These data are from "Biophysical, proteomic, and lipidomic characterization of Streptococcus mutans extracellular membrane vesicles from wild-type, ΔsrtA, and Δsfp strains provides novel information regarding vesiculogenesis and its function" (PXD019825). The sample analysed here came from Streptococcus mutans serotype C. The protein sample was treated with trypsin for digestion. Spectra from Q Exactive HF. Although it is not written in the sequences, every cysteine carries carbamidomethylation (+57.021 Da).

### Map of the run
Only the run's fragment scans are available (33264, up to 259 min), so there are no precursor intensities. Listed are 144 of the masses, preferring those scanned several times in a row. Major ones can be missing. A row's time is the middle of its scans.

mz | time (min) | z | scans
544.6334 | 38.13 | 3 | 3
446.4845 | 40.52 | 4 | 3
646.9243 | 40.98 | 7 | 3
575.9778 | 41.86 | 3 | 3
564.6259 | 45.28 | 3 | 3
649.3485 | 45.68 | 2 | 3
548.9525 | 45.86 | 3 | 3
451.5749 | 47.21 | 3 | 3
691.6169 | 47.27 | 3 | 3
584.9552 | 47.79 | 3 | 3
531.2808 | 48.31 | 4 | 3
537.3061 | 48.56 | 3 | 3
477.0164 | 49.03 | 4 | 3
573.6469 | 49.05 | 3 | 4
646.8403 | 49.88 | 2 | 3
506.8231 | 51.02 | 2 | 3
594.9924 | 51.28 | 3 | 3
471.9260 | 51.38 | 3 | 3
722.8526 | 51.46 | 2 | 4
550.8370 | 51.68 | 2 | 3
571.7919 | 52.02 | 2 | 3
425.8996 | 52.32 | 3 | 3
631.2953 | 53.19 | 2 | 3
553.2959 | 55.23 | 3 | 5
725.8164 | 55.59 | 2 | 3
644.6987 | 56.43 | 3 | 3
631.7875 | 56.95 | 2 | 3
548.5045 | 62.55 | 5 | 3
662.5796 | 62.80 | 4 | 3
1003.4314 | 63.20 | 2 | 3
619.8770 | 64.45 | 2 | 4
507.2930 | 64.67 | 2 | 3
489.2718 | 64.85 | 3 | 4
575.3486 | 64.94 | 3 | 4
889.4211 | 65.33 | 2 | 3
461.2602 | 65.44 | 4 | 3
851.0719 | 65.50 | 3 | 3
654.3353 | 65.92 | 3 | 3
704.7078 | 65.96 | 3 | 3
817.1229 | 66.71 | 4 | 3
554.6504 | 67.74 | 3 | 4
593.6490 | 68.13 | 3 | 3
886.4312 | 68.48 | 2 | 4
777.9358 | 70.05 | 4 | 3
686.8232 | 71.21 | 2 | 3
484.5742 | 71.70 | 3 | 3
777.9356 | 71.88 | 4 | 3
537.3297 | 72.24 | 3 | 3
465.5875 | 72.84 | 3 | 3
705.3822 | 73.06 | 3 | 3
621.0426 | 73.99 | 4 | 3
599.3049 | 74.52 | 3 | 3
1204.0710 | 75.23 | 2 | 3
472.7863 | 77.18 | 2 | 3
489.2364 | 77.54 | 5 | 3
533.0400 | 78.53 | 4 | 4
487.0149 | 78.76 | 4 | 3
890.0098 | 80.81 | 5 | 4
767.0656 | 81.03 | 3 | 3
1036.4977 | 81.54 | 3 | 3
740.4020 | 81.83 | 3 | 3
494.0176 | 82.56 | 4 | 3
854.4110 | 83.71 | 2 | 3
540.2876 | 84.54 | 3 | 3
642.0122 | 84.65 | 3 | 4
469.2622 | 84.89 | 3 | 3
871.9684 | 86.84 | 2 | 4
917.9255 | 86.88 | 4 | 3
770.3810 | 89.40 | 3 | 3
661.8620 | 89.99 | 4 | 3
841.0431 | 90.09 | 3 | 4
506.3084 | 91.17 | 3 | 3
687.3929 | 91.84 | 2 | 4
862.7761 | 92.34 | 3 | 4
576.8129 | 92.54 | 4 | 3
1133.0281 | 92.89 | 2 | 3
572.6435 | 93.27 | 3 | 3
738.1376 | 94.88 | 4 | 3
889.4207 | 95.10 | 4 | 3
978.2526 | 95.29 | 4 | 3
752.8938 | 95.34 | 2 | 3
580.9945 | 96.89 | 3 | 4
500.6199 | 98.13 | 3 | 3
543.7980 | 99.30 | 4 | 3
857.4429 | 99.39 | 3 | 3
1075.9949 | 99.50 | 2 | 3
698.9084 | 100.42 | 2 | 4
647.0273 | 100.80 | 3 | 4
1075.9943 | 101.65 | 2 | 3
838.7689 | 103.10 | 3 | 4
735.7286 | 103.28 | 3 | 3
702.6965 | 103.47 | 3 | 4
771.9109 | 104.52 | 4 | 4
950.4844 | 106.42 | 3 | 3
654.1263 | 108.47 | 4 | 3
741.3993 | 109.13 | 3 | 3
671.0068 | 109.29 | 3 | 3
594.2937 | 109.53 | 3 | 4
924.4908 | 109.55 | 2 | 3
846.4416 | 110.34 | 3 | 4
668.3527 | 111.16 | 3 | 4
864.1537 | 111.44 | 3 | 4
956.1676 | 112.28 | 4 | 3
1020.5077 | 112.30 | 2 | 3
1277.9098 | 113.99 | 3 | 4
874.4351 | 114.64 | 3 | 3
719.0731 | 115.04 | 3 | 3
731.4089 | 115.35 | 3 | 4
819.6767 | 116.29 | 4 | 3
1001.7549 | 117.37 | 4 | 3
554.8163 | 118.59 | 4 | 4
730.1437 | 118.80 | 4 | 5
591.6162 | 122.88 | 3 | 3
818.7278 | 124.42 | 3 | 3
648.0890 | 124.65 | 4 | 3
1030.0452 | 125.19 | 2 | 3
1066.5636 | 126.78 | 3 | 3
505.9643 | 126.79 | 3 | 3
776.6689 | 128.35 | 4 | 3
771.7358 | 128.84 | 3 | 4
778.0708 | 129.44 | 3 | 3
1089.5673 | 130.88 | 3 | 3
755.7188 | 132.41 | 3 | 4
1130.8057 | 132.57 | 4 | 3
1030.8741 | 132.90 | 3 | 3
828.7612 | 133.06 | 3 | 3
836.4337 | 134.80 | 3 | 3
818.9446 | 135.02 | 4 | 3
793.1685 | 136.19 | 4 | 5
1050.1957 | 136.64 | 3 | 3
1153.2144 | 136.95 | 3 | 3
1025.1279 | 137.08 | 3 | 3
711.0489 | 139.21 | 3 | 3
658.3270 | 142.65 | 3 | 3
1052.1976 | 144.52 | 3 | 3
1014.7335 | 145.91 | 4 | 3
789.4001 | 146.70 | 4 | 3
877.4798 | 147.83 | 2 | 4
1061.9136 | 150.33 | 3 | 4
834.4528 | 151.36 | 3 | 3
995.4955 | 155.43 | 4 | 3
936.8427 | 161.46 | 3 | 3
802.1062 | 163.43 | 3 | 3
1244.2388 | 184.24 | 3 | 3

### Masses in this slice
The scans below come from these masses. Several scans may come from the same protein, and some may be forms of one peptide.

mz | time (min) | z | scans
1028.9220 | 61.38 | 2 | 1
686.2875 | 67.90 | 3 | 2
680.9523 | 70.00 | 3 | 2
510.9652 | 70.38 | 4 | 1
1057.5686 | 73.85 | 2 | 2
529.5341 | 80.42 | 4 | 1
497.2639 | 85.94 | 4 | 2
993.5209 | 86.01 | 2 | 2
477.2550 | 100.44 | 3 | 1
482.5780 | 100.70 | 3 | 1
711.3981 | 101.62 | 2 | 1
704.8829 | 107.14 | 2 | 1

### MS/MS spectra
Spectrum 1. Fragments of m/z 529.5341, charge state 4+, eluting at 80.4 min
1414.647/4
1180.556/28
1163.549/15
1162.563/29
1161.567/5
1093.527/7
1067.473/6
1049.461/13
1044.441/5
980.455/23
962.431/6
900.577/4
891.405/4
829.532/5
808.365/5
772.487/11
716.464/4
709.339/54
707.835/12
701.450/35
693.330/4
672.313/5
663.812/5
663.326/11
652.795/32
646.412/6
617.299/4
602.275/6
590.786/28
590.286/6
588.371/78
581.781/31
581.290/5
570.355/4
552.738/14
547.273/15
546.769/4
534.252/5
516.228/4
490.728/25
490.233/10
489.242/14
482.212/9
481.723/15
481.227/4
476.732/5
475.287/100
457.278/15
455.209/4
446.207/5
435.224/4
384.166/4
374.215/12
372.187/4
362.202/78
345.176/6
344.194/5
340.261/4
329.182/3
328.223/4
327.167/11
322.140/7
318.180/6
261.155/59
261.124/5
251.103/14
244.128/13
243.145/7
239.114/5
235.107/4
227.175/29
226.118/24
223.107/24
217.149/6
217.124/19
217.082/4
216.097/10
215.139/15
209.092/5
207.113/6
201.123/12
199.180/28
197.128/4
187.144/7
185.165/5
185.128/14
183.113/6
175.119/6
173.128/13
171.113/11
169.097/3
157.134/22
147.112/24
Peak labels:
147.112  y1
157.134  int. AL-28
173.128  int. LS-28
183.113  int. LS-18
185.128  int. AL
187.144  int. LT-28
197.128  int. LT-18
199.180  int. LL-28
201.123  int. LS
207.113  int. YA-28
215.139  int. LT
216.097  int. TN
217.082  int. N(+0.98)T
223.107  int. SY-28
227.175  int. LL
235.107  int. YA
239.114  int. TH
243.145  y2-18
244.128  y2-17
251.103  int. SY
261.155  y2
322.140  int. SYA
328.223  int. LLT
329.182  int. LTN
340.261  int. LLL
344.194  y3-18
345.176  y3-17
362.202  y3
435.224  int. ALSY
446.207  b7-18(2+)
455.209  b7(2+)
457.278  y4-18
475.287  y4
481.723  b8-18(2+)
482.212  b8-17(2+)
490.728  b8(2+)
547.273  b9(2+)
570.355  y5-18
581.781  b10-18(2+)
588.371  y5
590.786  b10(2+)
663.812  b11-17(2+)
672.313  b11(2+)
693.330  b5
701.450  y6
707.835  b12(2+)
772.487  y7
808.365  b6
891.405  b7-18
962.431  b8-18
980.455  b8
1093.527  b9
1162.563  b10-18
1163.549  b10-17
1180.556  b10
1414.647  b12
Top hit: KYTHYN(+0.98)TALSYALLLTNK (98%)
Protein: Glucosyltransferase-I (gtfB, P08987) (or a close relative)

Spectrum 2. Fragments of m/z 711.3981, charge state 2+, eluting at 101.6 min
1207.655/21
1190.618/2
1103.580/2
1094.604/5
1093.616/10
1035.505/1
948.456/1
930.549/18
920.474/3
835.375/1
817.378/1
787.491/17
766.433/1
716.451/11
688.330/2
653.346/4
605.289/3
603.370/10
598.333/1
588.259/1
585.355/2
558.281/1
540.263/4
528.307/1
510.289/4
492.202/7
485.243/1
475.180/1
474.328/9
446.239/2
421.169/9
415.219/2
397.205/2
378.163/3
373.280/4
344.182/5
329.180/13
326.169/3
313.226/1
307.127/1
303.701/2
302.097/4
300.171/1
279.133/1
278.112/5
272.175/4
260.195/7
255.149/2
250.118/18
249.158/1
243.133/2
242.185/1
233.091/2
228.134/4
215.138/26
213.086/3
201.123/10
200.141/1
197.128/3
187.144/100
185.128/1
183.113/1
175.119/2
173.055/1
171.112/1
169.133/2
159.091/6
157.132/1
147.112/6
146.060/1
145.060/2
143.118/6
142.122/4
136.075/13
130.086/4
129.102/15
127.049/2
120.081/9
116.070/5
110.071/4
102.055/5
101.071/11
Peak labels:
102.055  immonium E
129.102  y1-18
130.086  y1-17
136.075  immonium Y
147.112  y1
157.132  int. AI-28
185.128  int. AI
187.144  a2
197.128  b2-18
200.141  int. IN-28
215.138  b2
228.134  int. IN
242.185  y2-18
243.133  int. IE
250.118  int. NY-28
260.195  y2
278.112  int. NY
279.133  int. YE(+14.02)-28
307.127  int. YE(+14.02)
326.169  int. IET-18
329.180  b3
344.182  int. IET
373.280  y3
378.163  int. YE(+14.02)A
415.219  int. AIET
421.169  int. NYE(+14.02)
474.328  y4
585.355  y5-18
603.370  y5
688.330  b6-18
716.451  y6
787.491  y7
920.474  a8
930.549  y8
948.456  b8
1093.616  y9
1190.618  y10-17
1207.655  y10
Top hit: TINYE(+14.02)AIETLLK (90%)
Protein: Glucosyltransferase-I (gtfB, P08987) (or a close relative)

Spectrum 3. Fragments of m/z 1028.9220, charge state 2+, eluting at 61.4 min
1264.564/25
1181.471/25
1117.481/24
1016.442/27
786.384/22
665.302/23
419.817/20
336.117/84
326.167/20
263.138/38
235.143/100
Peak labels:
235.143  a2
263.138  b2
336.117  int. YGD
665.302  y5
786.384  y7-64
1016.442  y9-64
1181.471  y10
1264.564  y11-64
Top hit: VYYGDMFTDDGQYM(+15.99)AHK (55%)
Protein: Glucosyltransferase-I (gtfB, P08987) (or a close relative), if the peptide is right

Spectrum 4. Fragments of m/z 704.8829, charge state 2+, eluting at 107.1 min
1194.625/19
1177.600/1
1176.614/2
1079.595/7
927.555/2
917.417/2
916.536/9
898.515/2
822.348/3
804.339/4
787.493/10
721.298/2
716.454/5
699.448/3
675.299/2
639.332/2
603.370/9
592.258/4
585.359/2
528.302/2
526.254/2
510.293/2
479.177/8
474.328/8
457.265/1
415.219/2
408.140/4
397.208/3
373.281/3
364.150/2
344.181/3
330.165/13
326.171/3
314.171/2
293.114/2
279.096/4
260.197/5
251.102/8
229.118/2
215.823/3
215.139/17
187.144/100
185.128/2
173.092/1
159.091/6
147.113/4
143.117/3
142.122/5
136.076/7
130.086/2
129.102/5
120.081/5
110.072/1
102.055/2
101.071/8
Against scan 2, the neutral mass is about 13.03 Da lighter. Recurring here: that scan's b2, y1, y2, y3, y4, y5, y6 and y7. Shifted by that mass: scan 2's y10 to 1194.625.
Peak labels:
102.055  immonium E
129.102  y1-18
130.086  y1-17
136.076  immonium Y
147.113  y1
185.128  int. AI
187.144  a2
215.139  b2
229.118  int. IN(+0.98)
251.102  int. N(+0.98)Y-28
260.197  y2
279.096  int. N(+0.98)Y
293.114  int. YE
314.171  int. EAI
326.171  int. IET-18
330.165  b3
344.181  int. IET
364.150  int. YEA
373.281  y3
408.140  int. N(+0.98)YE
415.219  int. AIET
457.265  int. IETL
474.328  y4
479.177  int. N(+0.98)YEA
585.359  y5-18
603.370  y5
675.299  b6-18
716.454  y6
787.493  y7
916.536  y8
917.417  b8-18
1079.595  y9
1176.614  y10-18
1177.600  y10-17
1194.625  y10
Top hit: TIN(+0.98)YEAIETLLK (99%)
Protein: Glucosyltransferase-I (gtfB, P08987) (or a close relative)

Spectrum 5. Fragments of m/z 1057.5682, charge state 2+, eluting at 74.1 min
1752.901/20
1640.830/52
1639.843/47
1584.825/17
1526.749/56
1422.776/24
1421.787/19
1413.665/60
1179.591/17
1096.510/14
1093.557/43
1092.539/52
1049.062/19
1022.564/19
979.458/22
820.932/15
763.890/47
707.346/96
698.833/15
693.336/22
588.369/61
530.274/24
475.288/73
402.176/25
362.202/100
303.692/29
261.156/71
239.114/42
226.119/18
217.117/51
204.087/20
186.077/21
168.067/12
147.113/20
Against scan 1, this peptide measures about 0.99 Da lighter. Shared peaks include that scan's b5, y1, y2, y3, y4 and y5. Shifted by that mass, divided by the ion's charge: scan 1's b8 to 979.458, b9 to 1092.539, b10 to 1179.591, b12 to 1413.665, b12(2+) to 707.346.
Peak labels:
147.113  y1
239.114  int. TH
261.156  y2
362.202  y3
402.176  int. YTH
475.288  y4
530.274  b4
588.369  y5
693.336  b5
698.833  b12-17(2+)
707.346  b12(2+)
763.890  b13(2+)
979.458  b8
1049.062  parent-17(2+)
1092.539  b9
1179.591  b10
1413.665  b12
1421.787  y13
1526.749  b13
1639.843  b14
1752.901  b15
Top hit: KYTHYNTALSYALLLTNK (99%)
Protein: Glucosyltransferase-I (gtfB, P08987) (or a close relative)

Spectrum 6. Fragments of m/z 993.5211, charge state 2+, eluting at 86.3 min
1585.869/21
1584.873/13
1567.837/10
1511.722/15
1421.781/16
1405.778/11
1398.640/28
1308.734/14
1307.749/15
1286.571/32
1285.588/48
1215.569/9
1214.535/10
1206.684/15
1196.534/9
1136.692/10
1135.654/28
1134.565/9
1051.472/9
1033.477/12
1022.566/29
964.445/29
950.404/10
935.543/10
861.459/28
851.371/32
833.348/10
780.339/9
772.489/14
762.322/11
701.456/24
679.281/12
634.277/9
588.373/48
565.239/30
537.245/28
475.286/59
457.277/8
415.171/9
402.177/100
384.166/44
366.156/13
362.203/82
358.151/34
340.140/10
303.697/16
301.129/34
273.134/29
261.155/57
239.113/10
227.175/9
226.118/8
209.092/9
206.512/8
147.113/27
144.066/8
Against scan 5, the neutral mass is about 128.09 Da lighter. Recurring here: scan 5's y1, y2, y3, y4, y5 and y13. Shifted by that mass: that scan's b4 to 402.177 (b3 here), b5 to 565.239 (b4 here), b8 to 851.371 (b7 here), b9 to 964.445 (b8 here), b12 to 1285.588 (b11 here).
Peak labels:
147.113  y1
227.175  int. LL
239.113  int. TH
261.155  y2
273.134  int. HY-28
301.129  int. HY
362.203  y3
384.166  b3-18
402.177  b3
415.171  int. HYN
457.277  y4-18
475.286  y4
537.245  a4
565.239  b4
588.373  y5
679.281  b5
701.456  y6
762.322  b6-18
772.489  y7
780.339  b6
833.348  b7-18
851.371  b7
861.459  y15(2+)
935.543  y8
964.445  b8
1033.477  b9-18
1051.472  b9
1135.654  y10
1196.534  b10-18
1214.535  b10
1285.588  b11
1307.749  y12
1421.781  y13
1567.837  y14-17
1584.873  y14
1585.869  y14 13C
Top hit: YTHYNTALSYALLLTNK (99%)
Protein: Glucosyltransferase-I (gtfB, P08987) (or a close relative)

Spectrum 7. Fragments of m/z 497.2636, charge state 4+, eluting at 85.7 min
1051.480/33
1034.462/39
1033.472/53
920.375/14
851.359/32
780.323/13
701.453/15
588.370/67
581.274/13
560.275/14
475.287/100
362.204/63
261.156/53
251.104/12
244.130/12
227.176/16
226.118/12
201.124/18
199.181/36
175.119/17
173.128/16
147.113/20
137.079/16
Same neutral mass as scan 6, at another charge. Shared peaks include scan 6's b7, b9, y1, y2, y3, y4, y5 and y6.
Peak labels:
147.113  y1
173.128  int. LS-28
199.181  int. LL-28
201.124  int. LS
227.176  int. LL
244.130  y2-17
251.104  int. SY
261.156  y2
362.204  y3
475.287  y4
588.370  y5
701.453  y6
780.323  b6
851.359  b7
1033.472  b9-18
1034.462  b9-17
1051.480  b9
Top hit: YTHYNTALSYALLLTNK (99%)
Protein: Glucosyltransferase-I (gtfB, P08987) (or a close relative)

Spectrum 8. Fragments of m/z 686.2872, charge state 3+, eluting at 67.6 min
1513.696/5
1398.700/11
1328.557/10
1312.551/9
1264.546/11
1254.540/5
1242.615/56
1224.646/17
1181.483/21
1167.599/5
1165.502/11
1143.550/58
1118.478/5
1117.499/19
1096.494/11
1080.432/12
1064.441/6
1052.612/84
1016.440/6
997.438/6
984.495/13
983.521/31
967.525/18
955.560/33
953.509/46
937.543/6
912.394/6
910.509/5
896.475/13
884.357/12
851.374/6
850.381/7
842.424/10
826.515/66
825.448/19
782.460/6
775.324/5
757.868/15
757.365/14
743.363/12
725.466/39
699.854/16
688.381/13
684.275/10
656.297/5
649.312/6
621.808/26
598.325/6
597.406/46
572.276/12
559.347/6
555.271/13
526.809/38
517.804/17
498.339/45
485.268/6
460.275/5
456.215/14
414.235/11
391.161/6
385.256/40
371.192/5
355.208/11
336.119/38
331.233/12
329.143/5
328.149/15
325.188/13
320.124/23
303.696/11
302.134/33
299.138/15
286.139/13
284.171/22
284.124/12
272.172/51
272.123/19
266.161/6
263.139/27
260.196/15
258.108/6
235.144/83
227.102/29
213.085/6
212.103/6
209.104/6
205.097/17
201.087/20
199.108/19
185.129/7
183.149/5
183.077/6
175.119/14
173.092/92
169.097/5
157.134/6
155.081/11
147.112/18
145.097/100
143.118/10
Peak labels:
147.112  y1
235.144  a2
263.139  b2
266.161  y2-18
284.171  y2
355.208  y3
850.381  y7
1016.440  y9-64
1080.432  y9
1181.483  y10
1328.557  y11
Top hit: VYYGDMFTDDGQYM(+15.99)AHK (85%)
Protein: Glucosyltransferase-I (gtfB, P08987) (or a close relative)
Apparently also in the isolation window: TAEAGLDGVVCSAHEVEAIK (3+, m/z 686.00): b2 173.092, y2 260.196, b3 302.134, y3 331.233, y4 460.275, y5 559.347, y6 688.381, y7 825.448, y8 896.475, y10 1143.550, y11 1242.615, y13 1398.700

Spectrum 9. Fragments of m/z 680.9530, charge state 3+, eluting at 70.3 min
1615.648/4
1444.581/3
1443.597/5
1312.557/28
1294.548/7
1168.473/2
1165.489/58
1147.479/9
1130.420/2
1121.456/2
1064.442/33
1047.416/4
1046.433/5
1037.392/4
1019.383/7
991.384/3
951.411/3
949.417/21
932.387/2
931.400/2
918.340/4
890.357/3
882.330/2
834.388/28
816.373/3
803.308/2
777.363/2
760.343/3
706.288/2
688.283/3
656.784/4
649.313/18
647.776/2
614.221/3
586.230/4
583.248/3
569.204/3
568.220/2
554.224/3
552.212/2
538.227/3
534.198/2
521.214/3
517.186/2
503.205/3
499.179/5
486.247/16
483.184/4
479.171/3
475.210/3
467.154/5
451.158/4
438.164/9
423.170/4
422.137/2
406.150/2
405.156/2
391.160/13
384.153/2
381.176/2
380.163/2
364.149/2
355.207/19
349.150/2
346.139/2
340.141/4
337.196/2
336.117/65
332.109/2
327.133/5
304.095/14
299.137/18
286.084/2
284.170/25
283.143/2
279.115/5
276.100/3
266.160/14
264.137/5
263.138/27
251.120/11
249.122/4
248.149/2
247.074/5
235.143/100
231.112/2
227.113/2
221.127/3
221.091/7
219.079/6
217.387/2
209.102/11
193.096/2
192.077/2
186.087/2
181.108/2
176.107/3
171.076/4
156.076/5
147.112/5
Compared with scan 8, the neutral mass is about 16.00 Da lighter. Recurring here: scan 8's b2, y1, y2 and y3. Moved by the same mass: scan 8's y7 to 834.388, y9 to 1064.442, y10 to 1165.489, y11 to 1312.557.
Peak labels:
147.112  y1
181.108  int. AH-28
186.087  int. GQ
193.096  int. YG-28
209.102  int. AH
219.079  int. DM-28
221.091  int. YG
221.127  int. FT-28
231.112  int. FT-18
235.143  a2
247.074  int. DM
249.122  int. FT
251.120  int. MF-28
263.138  b2
266.160  y2-18
279.115  int. MF
284.170  y2
299.137  int. YY-28
304.095  int. GDM
327.133  int. YY
332.109  int. TDD
336.117  int. YGD
337.196  y3-18
340.141  int. MAH
346.139  int. FTD-18
349.150  int. GQY
355.207  y3
364.149  int. FTD
380.163  int. MFT
384.153  int. YYG
423.170  int. QYM
467.154  int. YGDM
475.210  y8(2+)
479.171  int. FTDD
486.247  y4
499.179  int. YYGD
503.205  int. YMAH
583.248  y10(2+)
647.776  y11-18(2+)
649.313  y5
656.784  y11(2+)
760.343  y6-17
777.363  y6
834.388  y7
931.400  y8-18
932.387  y8-17
949.417  y8
1046.433  y9-18
1047.416  y9-17
1064.442  y9
1147.479  y10-18
1165.489  y10
1294.548  y11-18
1312.557  y11
1443.597  y12
1615.648  y14
Top hit: VYYGDMFTDDGQYMAHK (99%)
Protein: Glucosyltransferase-I (gtfB, P08987) (or a close relative)

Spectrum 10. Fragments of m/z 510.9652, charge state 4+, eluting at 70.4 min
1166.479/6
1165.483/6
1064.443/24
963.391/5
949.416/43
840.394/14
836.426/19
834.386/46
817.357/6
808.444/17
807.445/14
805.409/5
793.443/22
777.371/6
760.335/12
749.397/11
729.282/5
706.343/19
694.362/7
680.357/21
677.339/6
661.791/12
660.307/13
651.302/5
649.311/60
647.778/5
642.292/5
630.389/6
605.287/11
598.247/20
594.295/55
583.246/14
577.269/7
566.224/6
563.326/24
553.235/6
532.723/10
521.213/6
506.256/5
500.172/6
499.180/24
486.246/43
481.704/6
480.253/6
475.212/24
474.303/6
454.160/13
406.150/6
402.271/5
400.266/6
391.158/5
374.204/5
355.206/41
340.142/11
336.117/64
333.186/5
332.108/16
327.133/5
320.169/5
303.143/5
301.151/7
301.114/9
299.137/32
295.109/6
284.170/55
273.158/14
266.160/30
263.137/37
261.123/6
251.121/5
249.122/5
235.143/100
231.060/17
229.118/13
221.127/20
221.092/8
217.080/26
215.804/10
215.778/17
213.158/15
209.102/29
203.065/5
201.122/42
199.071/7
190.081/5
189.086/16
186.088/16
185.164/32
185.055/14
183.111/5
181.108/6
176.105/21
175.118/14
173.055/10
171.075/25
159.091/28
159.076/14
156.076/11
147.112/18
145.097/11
The same neutral mass as scan 9, in a different charge state and at about the same time. The peaks in common include that scan's y5, y6, y7, y8, y8(2+), y9, y10 and y10(2+).
Peak labels:
147.112  y1
235.143  a2
263.137  b2
266.160  y2-18
284.170  y2
301.114  int. DGQ
332.108  int. TDD
336.117  int. YGD
340.142  int. MAH
355.206  y3
475.212  y8(2+)
486.246  y4
499.180  int. YYGD
532.723  y9(2+)
583.246  y10(2+)
598.247  b5
647.778  y11-18(2+)
649.311  y5
729.282  b6
760.335  y6-17
777.371  y6
817.357  y7-17
834.386  y7
949.416  y8
1064.443  y9
1165.483  y10
1166.479  y10 13C
Top hit: VYYGDMFTDDGQYMAHK (99%)
Protein: Glucosyltransferase-I (gtfB, P08987) (or a close relative)
Apparently also in the isolation window: KFWTNYVNFTGR (3+, m/z 511.59): y1 175.118, y3 333.186, y4 480.253, y5 594.295, b5 677.339, b6 840.394

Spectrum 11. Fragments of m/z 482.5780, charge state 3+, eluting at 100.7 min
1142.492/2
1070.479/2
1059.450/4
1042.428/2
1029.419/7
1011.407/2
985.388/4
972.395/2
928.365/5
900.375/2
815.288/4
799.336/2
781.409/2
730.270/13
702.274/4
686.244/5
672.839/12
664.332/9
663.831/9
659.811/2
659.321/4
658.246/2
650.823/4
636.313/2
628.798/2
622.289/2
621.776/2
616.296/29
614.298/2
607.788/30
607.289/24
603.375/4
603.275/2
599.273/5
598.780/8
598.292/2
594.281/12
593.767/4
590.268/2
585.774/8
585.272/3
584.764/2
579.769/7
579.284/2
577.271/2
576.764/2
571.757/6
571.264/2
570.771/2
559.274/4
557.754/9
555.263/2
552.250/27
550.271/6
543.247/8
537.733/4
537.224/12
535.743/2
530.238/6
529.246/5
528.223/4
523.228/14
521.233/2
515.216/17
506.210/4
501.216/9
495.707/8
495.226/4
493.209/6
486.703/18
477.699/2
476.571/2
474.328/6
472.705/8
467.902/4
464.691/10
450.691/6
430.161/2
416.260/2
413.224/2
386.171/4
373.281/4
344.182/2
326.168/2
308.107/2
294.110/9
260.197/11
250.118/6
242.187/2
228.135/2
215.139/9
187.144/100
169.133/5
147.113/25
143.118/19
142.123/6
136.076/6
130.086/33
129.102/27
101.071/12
Relative to scan 2, this peptide measures about 23.93 Da heavier. The peaks in common include scan 2's b2, y1, y2, y3, y4 and y5. Shifted by that mass: scan 2's b8 to 972.395.
Peak labels:
129.102  y1-18
130.086  y1-17
136.076  immonium Y
147.113  y1
187.144  y3(2+)
215.139  b2
228.135  int. IN
242.187  y2-18
260.197  y2
326.168  int. IET-18
344.182  int. IET
373.281  y3
474.328  y4
476.571  parent-18(3+)
550.271  y9-18(2+)
559.274  y9(2+)
603.375  y5
607.289  y10-18(2+)
607.788  y10-17(2+)
616.296  y10(2+)
663.831  y11-18(2+)
664.332  y11-17(2+)
672.839  y11(2+)
702.274  a6
730.270  b6
972.395  b8
Top hit: TINYEAIETLLK plus a calcium ion in place of two protons (+37.947 Da), site not determined (90%)
Protein: Glucosyltransferase-I (gtfB, P08987) (or a close relative)

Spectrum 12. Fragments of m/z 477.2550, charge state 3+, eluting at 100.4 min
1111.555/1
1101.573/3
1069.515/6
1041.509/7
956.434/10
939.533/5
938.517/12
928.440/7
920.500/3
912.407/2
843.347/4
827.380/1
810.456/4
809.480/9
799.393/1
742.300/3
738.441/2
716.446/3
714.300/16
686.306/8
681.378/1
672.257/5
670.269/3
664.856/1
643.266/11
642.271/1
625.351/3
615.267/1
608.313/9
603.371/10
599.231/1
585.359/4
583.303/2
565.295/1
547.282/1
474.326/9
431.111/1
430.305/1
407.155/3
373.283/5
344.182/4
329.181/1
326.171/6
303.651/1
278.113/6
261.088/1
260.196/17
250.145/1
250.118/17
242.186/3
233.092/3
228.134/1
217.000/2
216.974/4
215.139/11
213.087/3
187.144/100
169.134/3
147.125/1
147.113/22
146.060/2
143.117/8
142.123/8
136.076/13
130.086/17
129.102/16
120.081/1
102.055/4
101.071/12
Compared with scan 2, the neutral mass is about 7.96 Da heavier. Shared peaks include that scan's b2, b3, y1, y2, y3, y4, y5 and y6. Moved by the same mass: that scan's b8 to 956.434, y8 to 938.517, y9 to 1101.573.
Peak labels:
102.055  immonium E
129.102  y1-18
130.086  y1-17
136.076  immonium Y
147.113  y1
187.144  y3(2+)
215.139  b2
228.134  int. IN
242.186  y2-18
250.118  int. NY-28
260.196  y2
278.113  int. NY
326.171  int. IET-18
329.181  b3
344.182  int. IET
373.283  y3
474.326  y4
585.359  y5-18
603.371  y5
608.313  y10(2+)
643.266  b5
664.856  y11(2+)
686.306  a6
714.300  b6
716.446  y6
799.393  a7
827.380  b7
920.500  y8-18
928.440  a8
938.517  y8
956.434  b8
1101.573  y9
Top hit: TINYEAIETLLK and a sodium ion in place of a proton (+21.982 Da), position not fixed by the fragments (90%)
Protein: Glucosyltransferase-I (gtfB, P08987) (or a close relative)

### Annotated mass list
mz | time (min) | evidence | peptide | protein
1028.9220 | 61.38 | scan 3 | VYYGDMFTDDGQYM(+15.99)AHK (uncertain) | gtfB (or a close relative), if the peptide is right
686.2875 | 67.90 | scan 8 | VYYGDMFTDDGQYM(+15.99)AHK | gtfB (or a close relative)
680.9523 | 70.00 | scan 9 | VYYGDMFTDDGQYMAHK | gtfB (or a close relative)
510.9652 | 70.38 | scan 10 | VYYGDMFTDDGQYMAHK | gtfB (or a close relative)
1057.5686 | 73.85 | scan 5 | KYTHYNTALSYALLLTNK | gtfB (or a close relative)
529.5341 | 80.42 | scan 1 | KYTHYN(+0.98)TALSYALLLTNK | gtfB (or a close relative)
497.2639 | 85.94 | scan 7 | YTHYNTALSYALLLTNK | gtfB (or a close relative)
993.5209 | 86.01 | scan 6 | YTHYNTALSYALLLTNK | gtfB (or a close relative)
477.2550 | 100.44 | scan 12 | TINYEAIETLLK and a sodium ion in place of a proton (+21.982 Da), position not fixed by the fragments | gtfB (or a close relative)
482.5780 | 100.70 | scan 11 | TINYEAIETLLK plus a calcium ion in place of two protons (+37.947 Da), site not determined | gtfB (or a close relative)
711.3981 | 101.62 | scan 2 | TINYE(+14.02)AIETLLK | gtfB (or a close relative)
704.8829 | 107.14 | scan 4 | TIN(+0.98)YEAIETLLK | gtfB (or a close relative)

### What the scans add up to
- Scans 1, 2, 4, 5, 6, 7, 8, 9, 10, 11 and 12: 4 peptides of Glucosyltransferase-I (gtfB, P08987). These scans cover residues 608-625 and 631-659 of its 1476 residues. Each could also come from a close relative. Scan 3 may belong here too.